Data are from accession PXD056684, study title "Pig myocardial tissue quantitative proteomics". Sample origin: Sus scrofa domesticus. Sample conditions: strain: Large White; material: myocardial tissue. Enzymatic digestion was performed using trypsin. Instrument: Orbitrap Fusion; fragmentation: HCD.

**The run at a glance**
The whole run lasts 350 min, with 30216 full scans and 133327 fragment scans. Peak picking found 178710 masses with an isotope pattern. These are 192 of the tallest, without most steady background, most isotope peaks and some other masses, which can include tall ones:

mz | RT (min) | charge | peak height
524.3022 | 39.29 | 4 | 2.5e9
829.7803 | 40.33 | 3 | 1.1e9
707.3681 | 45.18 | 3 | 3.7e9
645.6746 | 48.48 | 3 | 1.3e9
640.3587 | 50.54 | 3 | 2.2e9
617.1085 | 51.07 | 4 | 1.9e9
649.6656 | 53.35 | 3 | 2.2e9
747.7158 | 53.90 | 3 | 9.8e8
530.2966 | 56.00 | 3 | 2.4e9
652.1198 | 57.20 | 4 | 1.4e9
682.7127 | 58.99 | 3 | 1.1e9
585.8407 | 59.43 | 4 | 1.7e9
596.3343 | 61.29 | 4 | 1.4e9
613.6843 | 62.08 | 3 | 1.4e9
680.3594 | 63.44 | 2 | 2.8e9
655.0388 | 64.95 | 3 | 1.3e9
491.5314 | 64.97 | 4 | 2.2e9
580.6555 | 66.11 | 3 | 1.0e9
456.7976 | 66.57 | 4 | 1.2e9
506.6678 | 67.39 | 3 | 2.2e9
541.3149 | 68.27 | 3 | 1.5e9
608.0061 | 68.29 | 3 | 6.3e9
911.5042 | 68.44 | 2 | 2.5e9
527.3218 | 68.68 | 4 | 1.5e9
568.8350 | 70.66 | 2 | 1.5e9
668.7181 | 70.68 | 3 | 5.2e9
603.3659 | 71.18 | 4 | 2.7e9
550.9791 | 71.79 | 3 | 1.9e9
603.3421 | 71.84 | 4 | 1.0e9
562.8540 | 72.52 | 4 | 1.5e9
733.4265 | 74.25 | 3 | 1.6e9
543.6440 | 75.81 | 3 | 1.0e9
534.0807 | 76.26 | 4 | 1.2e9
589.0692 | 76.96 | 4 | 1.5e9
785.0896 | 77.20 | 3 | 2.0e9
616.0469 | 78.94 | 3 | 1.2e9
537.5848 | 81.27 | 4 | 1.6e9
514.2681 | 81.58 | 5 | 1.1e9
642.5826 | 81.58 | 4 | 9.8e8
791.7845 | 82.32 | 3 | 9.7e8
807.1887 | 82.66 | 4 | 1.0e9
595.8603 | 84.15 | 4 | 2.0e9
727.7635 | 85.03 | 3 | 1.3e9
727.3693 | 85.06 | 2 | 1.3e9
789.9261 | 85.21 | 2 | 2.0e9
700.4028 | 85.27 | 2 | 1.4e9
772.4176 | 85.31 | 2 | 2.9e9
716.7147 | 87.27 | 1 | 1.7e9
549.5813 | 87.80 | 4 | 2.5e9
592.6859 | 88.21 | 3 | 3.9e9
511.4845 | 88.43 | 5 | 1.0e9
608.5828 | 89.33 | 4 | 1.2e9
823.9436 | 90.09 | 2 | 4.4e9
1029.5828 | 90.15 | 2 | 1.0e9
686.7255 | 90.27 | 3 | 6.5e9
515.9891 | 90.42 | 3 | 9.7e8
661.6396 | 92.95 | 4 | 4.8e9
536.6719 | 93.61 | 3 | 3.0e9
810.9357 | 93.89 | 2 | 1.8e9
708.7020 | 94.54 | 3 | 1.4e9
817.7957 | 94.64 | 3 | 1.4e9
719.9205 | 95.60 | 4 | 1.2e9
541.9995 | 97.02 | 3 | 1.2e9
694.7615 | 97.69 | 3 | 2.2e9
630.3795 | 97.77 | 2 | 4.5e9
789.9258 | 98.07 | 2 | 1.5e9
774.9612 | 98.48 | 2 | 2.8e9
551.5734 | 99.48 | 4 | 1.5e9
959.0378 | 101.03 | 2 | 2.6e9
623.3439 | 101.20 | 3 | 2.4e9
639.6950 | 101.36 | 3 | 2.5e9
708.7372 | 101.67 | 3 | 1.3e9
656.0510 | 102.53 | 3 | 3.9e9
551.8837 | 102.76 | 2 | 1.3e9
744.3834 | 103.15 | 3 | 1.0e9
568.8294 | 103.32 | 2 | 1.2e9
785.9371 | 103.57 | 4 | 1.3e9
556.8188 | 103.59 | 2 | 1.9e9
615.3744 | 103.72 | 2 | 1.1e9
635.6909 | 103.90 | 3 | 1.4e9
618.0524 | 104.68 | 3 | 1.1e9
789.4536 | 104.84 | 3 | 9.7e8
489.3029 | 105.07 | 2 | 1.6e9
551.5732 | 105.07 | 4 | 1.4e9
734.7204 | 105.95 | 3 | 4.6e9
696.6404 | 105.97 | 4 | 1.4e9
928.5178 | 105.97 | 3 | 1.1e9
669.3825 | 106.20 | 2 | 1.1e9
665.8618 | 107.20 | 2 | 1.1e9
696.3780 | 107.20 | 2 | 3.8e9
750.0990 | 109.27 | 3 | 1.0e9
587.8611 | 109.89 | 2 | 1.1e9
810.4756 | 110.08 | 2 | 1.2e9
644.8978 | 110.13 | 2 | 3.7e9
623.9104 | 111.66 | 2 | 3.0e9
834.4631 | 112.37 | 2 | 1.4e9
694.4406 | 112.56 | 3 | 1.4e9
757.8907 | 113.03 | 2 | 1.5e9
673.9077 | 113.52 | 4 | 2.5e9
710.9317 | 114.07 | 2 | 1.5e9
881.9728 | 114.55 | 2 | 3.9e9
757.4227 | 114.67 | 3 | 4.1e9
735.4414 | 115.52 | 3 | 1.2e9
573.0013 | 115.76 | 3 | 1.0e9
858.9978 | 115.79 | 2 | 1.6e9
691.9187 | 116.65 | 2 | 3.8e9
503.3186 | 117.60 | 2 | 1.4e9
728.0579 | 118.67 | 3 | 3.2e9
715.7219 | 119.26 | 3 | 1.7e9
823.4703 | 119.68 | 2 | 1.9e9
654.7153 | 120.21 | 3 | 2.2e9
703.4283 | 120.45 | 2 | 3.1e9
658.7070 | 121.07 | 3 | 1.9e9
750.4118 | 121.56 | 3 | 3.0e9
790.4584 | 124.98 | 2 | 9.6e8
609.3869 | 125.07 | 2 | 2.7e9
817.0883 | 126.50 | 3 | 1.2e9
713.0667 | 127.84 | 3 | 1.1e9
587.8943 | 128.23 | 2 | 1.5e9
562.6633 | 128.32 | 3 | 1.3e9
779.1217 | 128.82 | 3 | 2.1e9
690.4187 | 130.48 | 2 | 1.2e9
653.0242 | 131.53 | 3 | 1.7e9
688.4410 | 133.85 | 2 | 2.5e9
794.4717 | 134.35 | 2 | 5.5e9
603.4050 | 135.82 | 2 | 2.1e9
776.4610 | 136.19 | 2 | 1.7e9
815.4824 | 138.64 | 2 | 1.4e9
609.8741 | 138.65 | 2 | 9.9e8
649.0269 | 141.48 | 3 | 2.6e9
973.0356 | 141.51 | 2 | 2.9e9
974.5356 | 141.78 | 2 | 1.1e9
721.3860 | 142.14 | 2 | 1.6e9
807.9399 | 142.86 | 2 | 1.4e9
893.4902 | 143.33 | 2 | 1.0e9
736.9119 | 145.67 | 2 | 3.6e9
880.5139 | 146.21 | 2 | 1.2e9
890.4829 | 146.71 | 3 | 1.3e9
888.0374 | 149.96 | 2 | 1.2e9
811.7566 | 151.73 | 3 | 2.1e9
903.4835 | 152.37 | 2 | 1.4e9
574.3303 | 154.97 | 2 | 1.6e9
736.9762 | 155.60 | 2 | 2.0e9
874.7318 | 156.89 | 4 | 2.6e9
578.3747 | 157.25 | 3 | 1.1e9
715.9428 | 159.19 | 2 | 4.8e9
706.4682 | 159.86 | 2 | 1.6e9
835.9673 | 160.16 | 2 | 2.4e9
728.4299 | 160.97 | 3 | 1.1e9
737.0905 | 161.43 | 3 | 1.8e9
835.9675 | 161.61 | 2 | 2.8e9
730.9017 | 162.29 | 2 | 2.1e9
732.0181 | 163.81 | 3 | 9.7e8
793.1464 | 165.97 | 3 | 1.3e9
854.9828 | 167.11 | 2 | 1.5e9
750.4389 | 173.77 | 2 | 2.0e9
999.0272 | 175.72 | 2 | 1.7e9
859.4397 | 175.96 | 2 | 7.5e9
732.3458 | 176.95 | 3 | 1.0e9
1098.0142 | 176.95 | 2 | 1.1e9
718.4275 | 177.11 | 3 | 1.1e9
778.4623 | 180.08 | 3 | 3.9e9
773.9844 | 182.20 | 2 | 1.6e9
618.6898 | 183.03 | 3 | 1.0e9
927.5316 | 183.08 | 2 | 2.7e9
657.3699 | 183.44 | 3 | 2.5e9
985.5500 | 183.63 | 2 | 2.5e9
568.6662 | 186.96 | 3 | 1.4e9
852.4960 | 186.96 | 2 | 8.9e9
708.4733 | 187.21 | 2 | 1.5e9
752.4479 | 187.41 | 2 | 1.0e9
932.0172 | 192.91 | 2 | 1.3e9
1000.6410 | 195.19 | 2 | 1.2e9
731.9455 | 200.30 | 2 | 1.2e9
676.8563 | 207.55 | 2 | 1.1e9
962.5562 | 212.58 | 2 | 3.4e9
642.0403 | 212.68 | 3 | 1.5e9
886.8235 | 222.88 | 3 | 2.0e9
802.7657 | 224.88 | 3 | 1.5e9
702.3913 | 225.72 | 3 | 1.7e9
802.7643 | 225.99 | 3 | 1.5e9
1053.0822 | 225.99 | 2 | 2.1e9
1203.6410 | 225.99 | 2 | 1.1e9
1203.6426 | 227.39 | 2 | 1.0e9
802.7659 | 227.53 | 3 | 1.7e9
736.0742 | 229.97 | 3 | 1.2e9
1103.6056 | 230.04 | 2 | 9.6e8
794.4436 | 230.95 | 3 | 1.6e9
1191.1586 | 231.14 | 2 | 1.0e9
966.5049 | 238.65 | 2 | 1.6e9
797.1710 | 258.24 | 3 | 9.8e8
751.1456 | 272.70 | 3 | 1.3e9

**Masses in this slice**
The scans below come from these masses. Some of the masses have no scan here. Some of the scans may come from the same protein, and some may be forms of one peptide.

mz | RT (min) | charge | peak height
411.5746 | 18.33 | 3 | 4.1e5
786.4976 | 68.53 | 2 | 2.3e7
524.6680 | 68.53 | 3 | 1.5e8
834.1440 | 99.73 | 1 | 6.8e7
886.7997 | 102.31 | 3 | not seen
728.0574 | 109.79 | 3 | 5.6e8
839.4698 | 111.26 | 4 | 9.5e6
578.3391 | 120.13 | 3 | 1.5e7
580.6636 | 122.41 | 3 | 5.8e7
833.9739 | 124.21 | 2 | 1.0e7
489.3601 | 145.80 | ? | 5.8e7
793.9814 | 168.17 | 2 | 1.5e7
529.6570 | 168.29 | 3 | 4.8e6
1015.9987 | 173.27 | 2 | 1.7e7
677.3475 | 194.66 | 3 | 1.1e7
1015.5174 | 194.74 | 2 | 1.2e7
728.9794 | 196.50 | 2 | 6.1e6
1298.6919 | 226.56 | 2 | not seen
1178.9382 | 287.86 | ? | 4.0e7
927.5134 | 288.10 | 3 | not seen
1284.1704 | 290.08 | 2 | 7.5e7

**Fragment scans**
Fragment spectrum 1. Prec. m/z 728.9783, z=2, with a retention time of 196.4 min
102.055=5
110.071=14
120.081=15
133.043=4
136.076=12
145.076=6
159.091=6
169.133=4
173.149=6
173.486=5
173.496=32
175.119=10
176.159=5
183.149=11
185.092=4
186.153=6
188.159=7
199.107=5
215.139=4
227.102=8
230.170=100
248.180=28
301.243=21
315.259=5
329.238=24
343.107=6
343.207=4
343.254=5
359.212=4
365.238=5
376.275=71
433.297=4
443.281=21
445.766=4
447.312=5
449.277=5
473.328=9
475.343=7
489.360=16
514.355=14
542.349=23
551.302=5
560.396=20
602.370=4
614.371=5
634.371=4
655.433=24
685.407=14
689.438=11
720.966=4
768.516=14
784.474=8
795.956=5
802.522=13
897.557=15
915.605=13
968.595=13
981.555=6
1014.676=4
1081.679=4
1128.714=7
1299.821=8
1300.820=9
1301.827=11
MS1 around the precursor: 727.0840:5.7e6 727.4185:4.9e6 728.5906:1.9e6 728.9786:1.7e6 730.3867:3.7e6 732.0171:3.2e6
Marked peaks: 230.170 (whole tag), 376.275 (y1), 655.433 (b4), 329.238 (b1), 542.349 (b3), 443.281 (b2), 301.243 (a1), 560.396 (y3), 489.360 (y2), 897.557 (b6), 768.516 (b5), 514.355 (a3), 802.522 (y5), 968.595 (b7), 915.605 (y6), 689.438 (y4), 1128.714 (y8), 102.055 (immonium E), 1014.676 (y7), 1081.679 (b8)
Assignment: (tmt)-VNVLLEAIK(tmt)
Chance of being right: 99%
From: Coiled-coil domain-containing protein 141 (A0A8D0Z1M2)

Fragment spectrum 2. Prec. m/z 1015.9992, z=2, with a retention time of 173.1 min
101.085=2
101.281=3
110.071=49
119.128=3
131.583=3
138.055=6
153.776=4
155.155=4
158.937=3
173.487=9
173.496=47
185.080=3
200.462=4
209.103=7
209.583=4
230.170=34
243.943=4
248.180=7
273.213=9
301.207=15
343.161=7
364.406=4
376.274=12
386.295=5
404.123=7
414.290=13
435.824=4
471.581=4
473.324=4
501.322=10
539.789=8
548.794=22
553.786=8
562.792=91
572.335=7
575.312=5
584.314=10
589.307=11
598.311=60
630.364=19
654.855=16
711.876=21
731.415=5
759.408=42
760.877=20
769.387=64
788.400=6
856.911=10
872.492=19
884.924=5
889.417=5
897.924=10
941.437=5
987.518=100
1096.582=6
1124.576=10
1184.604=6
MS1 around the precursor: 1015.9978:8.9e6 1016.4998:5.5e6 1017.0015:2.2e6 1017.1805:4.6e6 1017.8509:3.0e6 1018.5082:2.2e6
Marked peaks: -
Assignment: not identified

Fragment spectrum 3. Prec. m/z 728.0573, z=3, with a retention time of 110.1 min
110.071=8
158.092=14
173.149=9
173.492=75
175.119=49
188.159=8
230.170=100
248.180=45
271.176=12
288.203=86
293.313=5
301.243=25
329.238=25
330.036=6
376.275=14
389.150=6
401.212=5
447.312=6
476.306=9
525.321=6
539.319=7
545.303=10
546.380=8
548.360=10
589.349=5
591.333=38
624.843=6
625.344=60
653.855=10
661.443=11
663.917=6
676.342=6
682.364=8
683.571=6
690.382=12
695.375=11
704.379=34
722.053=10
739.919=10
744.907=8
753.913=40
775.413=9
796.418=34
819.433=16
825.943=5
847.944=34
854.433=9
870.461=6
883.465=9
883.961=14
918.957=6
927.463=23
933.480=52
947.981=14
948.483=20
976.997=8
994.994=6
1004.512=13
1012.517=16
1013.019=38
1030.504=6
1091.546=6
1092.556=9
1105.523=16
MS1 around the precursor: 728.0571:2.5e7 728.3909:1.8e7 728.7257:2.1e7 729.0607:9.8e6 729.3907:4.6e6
Marked peaks: 230.170 (whole tag), 288.203 (y2), 175.119 (y1), 753.913 (b11(2+)), 948.483 (b15(2+) isotope), 819.433 (b12(2+)), 883.961 (b13(2+)), 158.092 (y1-NH3), 947.981 (b15(2+)), 271.176 (y2-NH3), 545.303 (y5), 722.053 (precursor-H2O(3+)), 854.433 (b5), 110.071 (immonium H), 744.907 (b11-H2O(2+)), 676.342 (y6), 389.150 (internal-MEAG)
Assignment: (tmt)-REHDSQIVQIAMEAGLR
Chance of being right: 50%
Alternative assignments: something unlisted (50%)
From: RING-type E3 ubiquitin transferase (A0A8D1KX72), if the peptide is right

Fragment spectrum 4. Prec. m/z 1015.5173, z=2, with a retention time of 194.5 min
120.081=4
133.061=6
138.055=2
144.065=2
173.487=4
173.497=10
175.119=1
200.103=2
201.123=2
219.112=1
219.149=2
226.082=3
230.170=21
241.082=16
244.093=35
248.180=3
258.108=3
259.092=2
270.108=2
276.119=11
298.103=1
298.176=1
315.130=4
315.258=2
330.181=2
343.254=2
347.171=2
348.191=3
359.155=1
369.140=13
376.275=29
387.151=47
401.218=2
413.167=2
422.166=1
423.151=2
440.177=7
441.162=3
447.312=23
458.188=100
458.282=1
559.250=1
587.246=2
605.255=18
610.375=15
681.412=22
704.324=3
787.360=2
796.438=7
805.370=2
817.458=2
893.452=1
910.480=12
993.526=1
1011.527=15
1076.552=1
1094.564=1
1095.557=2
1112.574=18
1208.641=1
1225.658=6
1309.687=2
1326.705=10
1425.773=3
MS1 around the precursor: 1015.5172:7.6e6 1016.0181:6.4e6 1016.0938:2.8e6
Marked peaks: 458.188 (b4), 387.151 (b3), 244.093 (internal-DQ), 376.275 (y1), 447.312 (y2), 681.412 (y4), 230.170 (whole tag), 1112.574 (y8), 605.255 (b5), 241.082 (b2-H2O), 610.375 (y3), 1011.527 (y7), 369.140 (b3-H2O), 910.480 (y6), 1326.705 (y10), 796.438 (y5), 440.177 (b4-H2O), 1225.658 (y9), 315.130 (internal-DQA), 120.081 (immonium F), 441.162 (b4-NH3), 348.191 (internal-FVT), 704.324 (b6), 1425.773 (y11), 787.360 (b7-H2O), 201.123 (internal-VT), 144.065 (b1), 330.181 (internal-FVT-H2O), 805.370 (b7), 259.092 (b2), 1309.687 (y10-NH3), 200.103 (internal-QA), 1095.557 (y8-NH3), 587.246 (b5-H2O), 347.171 (internal-QAF), 893.452 (y6-NH3), 219.112 (internal-AF), 359.155 (a3), 1208.641 (y9-NH3), 993.526 (y7-H2O), 1094.564 (y8-H2O)
Assignment: (ac)-TDQAFVTLTTNDAYAK(tmt)
Chance of being right: 99%
From: glycogenin glucosyltransferase (A0A480PWJ1)

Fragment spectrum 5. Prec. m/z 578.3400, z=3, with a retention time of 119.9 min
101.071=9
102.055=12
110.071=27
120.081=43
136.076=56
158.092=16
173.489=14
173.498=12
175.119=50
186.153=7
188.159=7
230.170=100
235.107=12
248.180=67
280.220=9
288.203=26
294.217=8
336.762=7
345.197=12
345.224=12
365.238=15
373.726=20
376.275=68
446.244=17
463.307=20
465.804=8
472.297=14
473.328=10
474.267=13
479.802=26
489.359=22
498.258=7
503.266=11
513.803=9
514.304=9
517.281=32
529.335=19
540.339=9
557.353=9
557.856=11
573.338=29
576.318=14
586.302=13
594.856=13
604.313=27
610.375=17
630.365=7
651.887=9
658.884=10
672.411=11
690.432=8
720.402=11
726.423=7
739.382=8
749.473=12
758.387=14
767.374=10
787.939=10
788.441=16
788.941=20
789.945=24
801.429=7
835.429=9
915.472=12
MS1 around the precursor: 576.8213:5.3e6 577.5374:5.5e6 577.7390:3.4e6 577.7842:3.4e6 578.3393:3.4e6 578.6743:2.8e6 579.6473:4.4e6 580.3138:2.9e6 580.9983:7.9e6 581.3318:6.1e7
Marked peaks: 230.170 (whole tag), 175.119 (y1), 479.802 (b4(2+)), 288.203 (y2), 529.335 (b5(2+)), 158.092 (y1-NH3), 758.387 (y6-NH3), 594.856 (b6(2+)), 102.055 (immonium E), 658.884 (b7(2+)), 101.071 (immonium Q), 294.217 (b1(2+))
Assignment: (tmt)-K(tmt)LEEVMQELR
Chance of being right: 95%
From: Coronin (A0A8D1S4H1)

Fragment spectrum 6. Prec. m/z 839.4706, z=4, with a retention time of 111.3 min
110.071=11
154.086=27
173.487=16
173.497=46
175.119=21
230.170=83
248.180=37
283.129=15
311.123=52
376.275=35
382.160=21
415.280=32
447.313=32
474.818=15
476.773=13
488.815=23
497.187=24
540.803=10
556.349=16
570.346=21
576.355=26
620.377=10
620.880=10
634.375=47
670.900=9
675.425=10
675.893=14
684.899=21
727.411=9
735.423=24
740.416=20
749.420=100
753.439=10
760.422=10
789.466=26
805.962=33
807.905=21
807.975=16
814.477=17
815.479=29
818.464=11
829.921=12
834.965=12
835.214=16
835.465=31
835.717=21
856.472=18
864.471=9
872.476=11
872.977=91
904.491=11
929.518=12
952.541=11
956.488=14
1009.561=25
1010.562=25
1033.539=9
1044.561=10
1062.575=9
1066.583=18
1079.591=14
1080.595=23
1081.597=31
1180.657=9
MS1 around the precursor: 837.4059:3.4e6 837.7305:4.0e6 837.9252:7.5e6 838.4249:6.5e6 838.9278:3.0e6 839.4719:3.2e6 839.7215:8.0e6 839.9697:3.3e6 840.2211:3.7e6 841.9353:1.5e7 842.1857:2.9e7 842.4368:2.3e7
Marked peaks: 749.420 (b8(2+)), 872.977 (y11(2+)), 230.170 (whole tag), 634.375 (b6(2+)), 376.275 (y1), 805.962 (b9(2+)), 415.280 (b3(2+)), 447.313 (y2), 835.465 (precursor-NH3(4+) isotope), 576.355 (y3), 789.466 (y5), 488.815 (b4(2+)), 684.899 (b7(2+)), 570.346 (b5(2+)), 835.717 (precursor-NH3(4+) 2nd isotope), 740.416 (b8-H2O(2+)), 835.214 (precursor-NH3(4+)), 675.893 (b7-H2O(2+)), 956.488 (internal-PQK(tmt)EED), 929.518 (y12(2+)), 834.965 (precursor-H2O(4+)), 904.491 (y6), 675.425 (y4), 1044.561 (y14(2+)), 760.422 (y9(2+)), 864.471 (y11-NH3(2+)), 1033.539 (y7)
Assignment: (tmt)-LK(tmt)EFYQTEIPQK(tmt)EEDNVEAK(tmt)
Chance of being right: 99%
From: Coiled-coil domain-containing protein 141 (A0A8D0Z1M2)

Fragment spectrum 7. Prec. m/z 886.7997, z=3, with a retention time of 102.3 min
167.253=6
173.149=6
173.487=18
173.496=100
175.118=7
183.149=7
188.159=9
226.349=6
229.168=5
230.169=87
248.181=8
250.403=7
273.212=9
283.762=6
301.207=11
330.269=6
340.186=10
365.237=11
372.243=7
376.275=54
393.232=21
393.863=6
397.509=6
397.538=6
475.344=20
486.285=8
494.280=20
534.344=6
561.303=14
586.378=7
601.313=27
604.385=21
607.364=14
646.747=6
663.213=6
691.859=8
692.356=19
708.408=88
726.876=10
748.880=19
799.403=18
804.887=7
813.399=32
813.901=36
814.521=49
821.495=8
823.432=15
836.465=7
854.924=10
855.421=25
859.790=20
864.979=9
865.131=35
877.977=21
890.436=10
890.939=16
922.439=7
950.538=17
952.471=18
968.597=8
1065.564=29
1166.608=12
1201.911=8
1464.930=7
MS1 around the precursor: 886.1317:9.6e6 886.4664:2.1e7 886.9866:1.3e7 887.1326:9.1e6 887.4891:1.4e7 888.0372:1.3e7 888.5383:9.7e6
Marked peaks: -
Assignment: no confident match

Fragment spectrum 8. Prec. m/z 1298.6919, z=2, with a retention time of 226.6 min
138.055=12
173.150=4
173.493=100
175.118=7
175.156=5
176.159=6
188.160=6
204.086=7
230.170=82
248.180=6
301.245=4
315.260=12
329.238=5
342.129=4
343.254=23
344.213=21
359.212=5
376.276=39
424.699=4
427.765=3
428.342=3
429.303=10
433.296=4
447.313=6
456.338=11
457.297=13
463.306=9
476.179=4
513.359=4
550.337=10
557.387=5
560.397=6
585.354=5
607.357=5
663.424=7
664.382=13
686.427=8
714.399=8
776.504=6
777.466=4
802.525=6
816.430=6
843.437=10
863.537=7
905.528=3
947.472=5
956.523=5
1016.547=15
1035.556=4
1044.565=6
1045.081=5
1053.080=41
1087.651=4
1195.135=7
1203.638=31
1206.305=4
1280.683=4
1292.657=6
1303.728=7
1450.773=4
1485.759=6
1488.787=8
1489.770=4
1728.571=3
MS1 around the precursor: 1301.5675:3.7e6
Marked peaks: 230.170 (whole tag), 376.276 (y1), 343.254 (b1), 1016.547 (b7), 315.260 (a1), 456.338 (b2), 550.337 (y3), 463.306 (y2), 686.427 (b4), 1303.728 (y10), 863.537 (y6), 663.424 (y4), 1292.657 (b9), 776.504 (y5), 557.387 (b3), 342.129 (internal-EPD), 428.342 (a2)
Assignment: (tmt)-LLTETNDFEPDEVSLLSSK(tmt) via the M+1 peak
Chance of being right: 99%
From: Coiled-coil domain-containing protein 141 (A0A8D0Z1M2)

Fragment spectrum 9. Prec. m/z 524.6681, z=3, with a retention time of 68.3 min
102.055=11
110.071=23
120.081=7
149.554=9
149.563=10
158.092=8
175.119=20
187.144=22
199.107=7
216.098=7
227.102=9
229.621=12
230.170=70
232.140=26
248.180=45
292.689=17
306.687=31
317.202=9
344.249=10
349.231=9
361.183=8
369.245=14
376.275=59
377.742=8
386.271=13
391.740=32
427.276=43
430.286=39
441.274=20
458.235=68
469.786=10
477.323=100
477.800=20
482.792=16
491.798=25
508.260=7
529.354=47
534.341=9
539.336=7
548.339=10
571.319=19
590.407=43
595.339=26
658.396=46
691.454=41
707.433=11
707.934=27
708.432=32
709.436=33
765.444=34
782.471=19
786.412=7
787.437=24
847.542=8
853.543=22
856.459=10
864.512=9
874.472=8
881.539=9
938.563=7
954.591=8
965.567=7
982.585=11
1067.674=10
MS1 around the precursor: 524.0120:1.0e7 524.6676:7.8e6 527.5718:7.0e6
Marked peaks: 477.323 (y2), 230.170 (whole tag), 376.275 (y1), 590.407 (y3), 691.454 (y4), 765.444 (b5-NH3), 391.740 (b5(2+)), 306.687 (b3(2+)), 595.339 (b3-NH3), 491.798 (b7(2+)), 853.543 (a6), 441.274 (b6(2+)), 782.471 (b5), 482.792 (b7-H2O(2+)), 386.271 (b1), 707.433 (b4-H2O), 982.585 (b7), 102.055 (immonium E), 548.339 (b8(2+)), 227.102 (internal-PE), 864.512 (b6-NH3), 881.539 (b6), 954.591 (a7), 847.542 (y6), 199.107 (internal-PE-CO), 965.567 (b7-NH3), 539.336 (b8-H2O(2+))
Assignment: (tmt)-RPELGVTLTK(tmt)
Chance of being right: 99%
From: glycogenin glucosyltransferase (A0A480PWJ1)

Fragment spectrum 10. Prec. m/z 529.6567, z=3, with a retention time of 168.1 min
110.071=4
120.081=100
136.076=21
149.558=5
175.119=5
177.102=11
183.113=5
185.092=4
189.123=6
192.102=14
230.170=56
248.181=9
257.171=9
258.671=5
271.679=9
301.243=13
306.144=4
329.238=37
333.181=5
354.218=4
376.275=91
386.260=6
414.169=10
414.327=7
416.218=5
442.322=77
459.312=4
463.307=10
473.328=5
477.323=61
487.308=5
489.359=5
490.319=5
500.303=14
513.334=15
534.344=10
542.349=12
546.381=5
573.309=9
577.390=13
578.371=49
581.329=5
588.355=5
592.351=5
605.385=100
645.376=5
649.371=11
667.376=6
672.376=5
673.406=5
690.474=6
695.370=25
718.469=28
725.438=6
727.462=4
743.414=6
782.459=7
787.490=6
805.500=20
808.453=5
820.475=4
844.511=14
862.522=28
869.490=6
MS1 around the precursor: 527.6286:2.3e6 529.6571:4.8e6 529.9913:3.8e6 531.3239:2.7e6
Marked peaks: 605.385 (b3), 120.081 (immonium F), 376.275 (y1), 442.322 (b2), 477.323 (y2), 230.170 (whole tag), 578.371 (y3), 329.238 (b1), 718.469 (b4), 862.522 (b6), 136.076 (immonium Y), 805.500 (b5), 844.511 (b6-H2O), 577.390 (a3), 301.243 (a1), 414.327 (a2), 782.459 (y5), 869.490 (y6), 690.474 (a4), 787.490 (b5-H2O), 725.438 (y4), 459.312 (y2-H2O), 354.218 (y4-H2O(2+)), 306.144 (internal-GFT)
Assignment: (tmt)-VLYLSGFTTK(tmt)
Chance of being right: 99%
From: Thy-1 membrane glycoprotein (THY1, A0A287B2P9)

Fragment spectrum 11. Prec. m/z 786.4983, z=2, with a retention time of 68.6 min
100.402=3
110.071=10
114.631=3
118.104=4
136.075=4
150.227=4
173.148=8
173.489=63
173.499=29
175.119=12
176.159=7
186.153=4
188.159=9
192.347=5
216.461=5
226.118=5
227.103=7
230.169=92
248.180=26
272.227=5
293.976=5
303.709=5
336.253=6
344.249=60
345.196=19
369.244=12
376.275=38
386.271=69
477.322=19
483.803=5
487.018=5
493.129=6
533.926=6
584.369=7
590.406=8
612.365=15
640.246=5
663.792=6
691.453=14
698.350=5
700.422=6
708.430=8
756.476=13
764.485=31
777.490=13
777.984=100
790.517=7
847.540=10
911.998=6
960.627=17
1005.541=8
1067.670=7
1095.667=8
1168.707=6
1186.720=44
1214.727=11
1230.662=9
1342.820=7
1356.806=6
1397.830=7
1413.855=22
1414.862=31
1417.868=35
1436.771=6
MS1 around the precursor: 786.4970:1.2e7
Same neutral mass as scan 9, at another charge and at about the same time. Shared peaks include scan 9's b1, y1, y2, y3, y4 and y6.
Marked peaks: 777.984 (precursor-NH3(2+)), 230.169 (whole tag), 386.271 (b1), 1186.720 (y9), 376.275 (y1), 477.322 (y2), 960.627 (y7), 612.365 (b3), 691.453 (y4), 777.490 (precursor-H2O(2+)), 847.540 (y6), 1095.667 (b8), 590.406 (y3), 1067.670 (a8), 584.369 (a3), 790.517 (y5), 1168.707 (y9-H2O)
Assignment: (tmt)-RPELGVTLTK(tmt)
Chance of being right: 99%
From: glycogenin glucosyltransferase (A0A480PWJ1)

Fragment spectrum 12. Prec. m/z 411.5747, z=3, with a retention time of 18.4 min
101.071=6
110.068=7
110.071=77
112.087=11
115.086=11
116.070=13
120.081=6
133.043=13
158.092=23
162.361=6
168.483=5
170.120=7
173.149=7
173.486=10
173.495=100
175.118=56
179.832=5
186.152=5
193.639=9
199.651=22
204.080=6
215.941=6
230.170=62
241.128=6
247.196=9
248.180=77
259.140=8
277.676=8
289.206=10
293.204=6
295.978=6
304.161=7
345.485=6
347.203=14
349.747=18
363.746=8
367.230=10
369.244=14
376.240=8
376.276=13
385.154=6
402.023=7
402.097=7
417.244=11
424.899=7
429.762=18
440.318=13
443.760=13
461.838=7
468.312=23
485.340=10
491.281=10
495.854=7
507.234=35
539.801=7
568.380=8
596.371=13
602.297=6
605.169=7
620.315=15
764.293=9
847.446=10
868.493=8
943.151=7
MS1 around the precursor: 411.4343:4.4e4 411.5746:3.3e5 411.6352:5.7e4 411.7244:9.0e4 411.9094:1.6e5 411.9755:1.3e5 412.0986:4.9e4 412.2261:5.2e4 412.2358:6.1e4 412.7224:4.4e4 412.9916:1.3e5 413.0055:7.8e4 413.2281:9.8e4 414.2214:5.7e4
Marked peaks: 230.170 (whole tag), 175.118 (y1), 507.234 (y4), 468.312 (b2-NH3), 158.092 (y1-NH3), 620.315 (y5), 347.203 (y3), 596.371 (b3-NH3), 443.760 (b5(2+)), 133.043 (immonium C(cam)), 112.087 (immonium R-NH3), 847.446 (y7), 485.340 (b2), 193.639 (b1(2+)), 868.493 (b5-H2O), 259.140 (y2-NH3), 363.746 (b4(2+)), 101.071 (immonium Q)
Assignment: (tmt)-RVQLC(cam)ATR
Chance of being right: 99%
From: Coiled-coil domain-containing protein 141 (A0A8D0Z1M2)

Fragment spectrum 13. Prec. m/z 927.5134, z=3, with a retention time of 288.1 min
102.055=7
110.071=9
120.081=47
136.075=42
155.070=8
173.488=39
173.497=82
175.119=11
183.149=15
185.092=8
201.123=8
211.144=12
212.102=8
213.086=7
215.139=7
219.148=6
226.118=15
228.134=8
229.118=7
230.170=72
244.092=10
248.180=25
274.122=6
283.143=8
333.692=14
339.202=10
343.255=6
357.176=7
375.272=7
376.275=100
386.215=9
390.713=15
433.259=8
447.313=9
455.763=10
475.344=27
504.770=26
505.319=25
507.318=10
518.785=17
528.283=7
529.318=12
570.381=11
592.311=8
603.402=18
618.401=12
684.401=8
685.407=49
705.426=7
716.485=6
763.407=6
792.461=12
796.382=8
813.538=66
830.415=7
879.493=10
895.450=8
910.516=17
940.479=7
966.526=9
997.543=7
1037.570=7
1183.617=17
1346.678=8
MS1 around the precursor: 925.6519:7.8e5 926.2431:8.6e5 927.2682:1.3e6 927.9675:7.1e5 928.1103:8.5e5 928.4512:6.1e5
Marked peaks: 376.275 (y1), 230.170 (whole tag), 813.538 (y5), 685.407 (b4), 120.081 (immonium F), 136.075 (immonium Y), 475.344 (y2), 603.402 (y3), 1183.617 (b9), 910.516 (b6), 570.381 (b3), 339.202 (internal-PLQ), 1346.678 (b10), 102.055 (immonium E), 997.543 (b7), 357.176 (internal-LQD), 716.485 (y4)
Assignment: (tmt)-VLQDPQSGEYFVFDLPLQVK(tmt)
Chance of being right: 99%
From: DUF4585 domain-containing protein (A0A8D1NIL6)

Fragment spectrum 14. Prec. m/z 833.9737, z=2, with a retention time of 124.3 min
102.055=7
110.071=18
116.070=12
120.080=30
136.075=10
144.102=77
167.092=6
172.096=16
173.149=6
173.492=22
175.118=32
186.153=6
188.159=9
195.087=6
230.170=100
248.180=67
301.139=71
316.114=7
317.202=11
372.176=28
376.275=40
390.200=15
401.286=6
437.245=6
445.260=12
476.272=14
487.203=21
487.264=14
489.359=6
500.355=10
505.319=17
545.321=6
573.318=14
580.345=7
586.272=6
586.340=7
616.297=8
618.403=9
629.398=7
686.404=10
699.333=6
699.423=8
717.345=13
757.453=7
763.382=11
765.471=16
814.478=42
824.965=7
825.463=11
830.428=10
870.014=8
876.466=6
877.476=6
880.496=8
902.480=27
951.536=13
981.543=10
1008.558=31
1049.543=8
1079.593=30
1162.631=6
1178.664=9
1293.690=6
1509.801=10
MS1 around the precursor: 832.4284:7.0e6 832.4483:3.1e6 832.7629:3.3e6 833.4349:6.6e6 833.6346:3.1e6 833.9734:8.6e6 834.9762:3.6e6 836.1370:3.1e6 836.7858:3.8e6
Marked peaks: 230.170 (whole tag), 376.275 (y1), 120.080 (immonium F), 902.480 (b6), 505.319 (y2), 765.471 (y4), 390.200 (internal-FIE), 573.318 (b3), 445.260 (b2), 317.202 (b1), 825.463 (precursor-NH3(2+)), 686.404 (b4), 981.543 (y6), 618.403 (y3), 1049.543 (b7), 880.496 (y5), 824.965 (precursor-H2O(2+)), 102.055 (immonium E), 1162.631 (b8), 545.321 (a3)
Assignment: (tmt)-SQQLTDFIEK(tmt)
Chance of being right: 99%
From: Coiled-coil domain-containing protein 141 (A0A8D0Z1M2)

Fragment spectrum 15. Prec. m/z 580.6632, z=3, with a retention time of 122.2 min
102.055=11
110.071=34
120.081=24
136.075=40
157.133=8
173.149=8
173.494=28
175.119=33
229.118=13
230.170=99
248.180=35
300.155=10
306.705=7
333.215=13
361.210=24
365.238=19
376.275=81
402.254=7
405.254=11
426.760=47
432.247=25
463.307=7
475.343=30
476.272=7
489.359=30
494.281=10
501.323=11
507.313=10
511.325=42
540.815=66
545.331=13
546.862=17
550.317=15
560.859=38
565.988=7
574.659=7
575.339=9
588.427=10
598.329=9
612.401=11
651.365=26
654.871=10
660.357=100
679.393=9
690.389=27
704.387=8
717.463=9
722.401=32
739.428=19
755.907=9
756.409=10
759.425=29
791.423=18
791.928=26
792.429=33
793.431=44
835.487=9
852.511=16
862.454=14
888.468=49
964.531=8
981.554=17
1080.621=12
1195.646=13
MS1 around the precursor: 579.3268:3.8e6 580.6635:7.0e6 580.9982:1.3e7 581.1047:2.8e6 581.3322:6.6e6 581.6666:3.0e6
Marked peaks: -
Assignment: not identified

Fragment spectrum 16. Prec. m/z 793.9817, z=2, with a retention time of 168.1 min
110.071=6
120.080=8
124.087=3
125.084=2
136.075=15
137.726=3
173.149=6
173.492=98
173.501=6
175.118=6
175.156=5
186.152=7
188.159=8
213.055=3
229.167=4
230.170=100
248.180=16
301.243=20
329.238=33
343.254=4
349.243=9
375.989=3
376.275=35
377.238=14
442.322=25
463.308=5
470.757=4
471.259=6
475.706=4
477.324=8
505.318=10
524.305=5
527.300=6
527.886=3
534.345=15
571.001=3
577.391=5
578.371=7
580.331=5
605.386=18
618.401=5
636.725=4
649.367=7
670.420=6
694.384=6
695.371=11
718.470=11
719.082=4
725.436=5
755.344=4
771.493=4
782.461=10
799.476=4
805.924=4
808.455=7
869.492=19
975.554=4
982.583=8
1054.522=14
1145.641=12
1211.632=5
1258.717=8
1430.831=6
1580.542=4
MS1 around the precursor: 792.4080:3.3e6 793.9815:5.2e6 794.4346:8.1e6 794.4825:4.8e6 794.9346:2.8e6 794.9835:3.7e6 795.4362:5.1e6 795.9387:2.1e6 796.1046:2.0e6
Same neutral mass as scan 10, at another charge and at about the same time. Shared peaks include scan 10's b3, b4, y1, y2, y3, y4, y5 and y6.
Marked peaks: 230.170 (whole tag), 376.275 (y1), 329.238 (b1), 442.322 (b2), 301.243 (a1), 869.492 (y6), 605.386 (b3), 136.075 (immonium Y), 1145.641 (y8), 718.470 (b4), 782.461 (y5), 1258.717 (y9), 120.080 (immonium F), 477.324 (y2), 982.583 (y7), 578.371 (y3), 577.391 (a3), 725.436 (y4)
Assignment: (tmt)-VLYLSGFTTK(tmt)
Chance of being right: 99%
From: Thy-1 membrane glycoprotein (THY1, A0A287B2P9)

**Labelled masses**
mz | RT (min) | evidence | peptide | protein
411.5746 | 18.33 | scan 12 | (tmt)-RVQLC(cam)ATR | Coiled-coil domain-containing protein 141 (A0A8D0Z1M2)
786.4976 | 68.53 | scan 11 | (tmt)-RPELGVTLTK(tmt) | glycogenin glucosyltransferase (A0A480PWJ1)
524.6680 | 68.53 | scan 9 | (tmt)-RPELGVTLTK(tmt) | glycogenin glucosyltransferase (A0A480PWJ1)
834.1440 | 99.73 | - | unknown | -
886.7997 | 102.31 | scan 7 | unknown | -
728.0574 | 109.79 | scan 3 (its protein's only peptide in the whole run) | (tmt)-REHDSQIVQIAMEAGLR (only a guess) | RING-type E3 ubiquitin transferase (A0A8D1KX72), if the peptide is right (rests on one peptide)
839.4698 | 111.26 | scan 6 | (tmt)-LK(tmt)EFYQTEIPQK(tmt)EEDNVEAK(tmt) | Coiled-coil domain-containing protein 141 (A0A8D0Z1M2)
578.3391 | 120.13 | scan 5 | (tmt)-K(tmt)LEEVMQELR | Coronin (A0A8D1S4H1)
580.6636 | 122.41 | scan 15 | unknown | -
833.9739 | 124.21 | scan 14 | (tmt)-SQQLTDFIEK(tmt) | Coiled-coil domain-containing protein 141 (A0A8D0Z1M2)
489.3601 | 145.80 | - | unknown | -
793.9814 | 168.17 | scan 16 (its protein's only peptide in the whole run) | (tmt)-VLYLSGFTTK(tmt) | THY1 (rests on one peptide)
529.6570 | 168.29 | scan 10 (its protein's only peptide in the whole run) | (tmt)-VLYLSGFTTK(tmt) | THY1 (rests on one peptide)
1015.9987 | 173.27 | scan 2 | unknown | -
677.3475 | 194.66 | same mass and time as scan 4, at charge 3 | (ac)-TDQAFVTLTTNDAYAK(tmt) | glycogenin glucosyltransferase (A0A480PWJ1)
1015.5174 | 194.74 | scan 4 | (ac)-TDQAFVTLTTNDAYAK(tmt) | glycogenin glucosyltransferase (A0A480PWJ1)
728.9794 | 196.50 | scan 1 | (tmt)-VNVLLEAIK(tmt) | Coiled-coil domain-containing protein 141 (A0A8D0Z1M2)
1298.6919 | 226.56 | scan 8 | (tmt)-LLTETNDFEPDEVSLLSSK(tmt) via the M+1 peak | Coiled-coil domain-containing protein 141 (A0A8D0Z1M2)
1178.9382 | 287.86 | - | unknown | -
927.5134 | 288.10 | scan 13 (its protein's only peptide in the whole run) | (tmt)-VLQDPQSGEYFVFDLPLQVK(tmt) | DUF4585 domain-containing protein (A0A8D1NIL6) (rests on one peptide)
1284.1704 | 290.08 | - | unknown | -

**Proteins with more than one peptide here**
- Scans 1, 6, 8, 12 and 14: 5 peptides of Coiled-coil domain-containing protein 141 (A0A8D0Z1M2). These scans cover residues 188-197, 521-539, 581-600, 896-903 and 978-986 of its 1528 residues.
- Scans 4, 9 and 11: 2 peptides of glycogenin glucosyltransferase (A0A480PWJ1). These scans cover residues 2-17 and 77-86 of its 350 residues.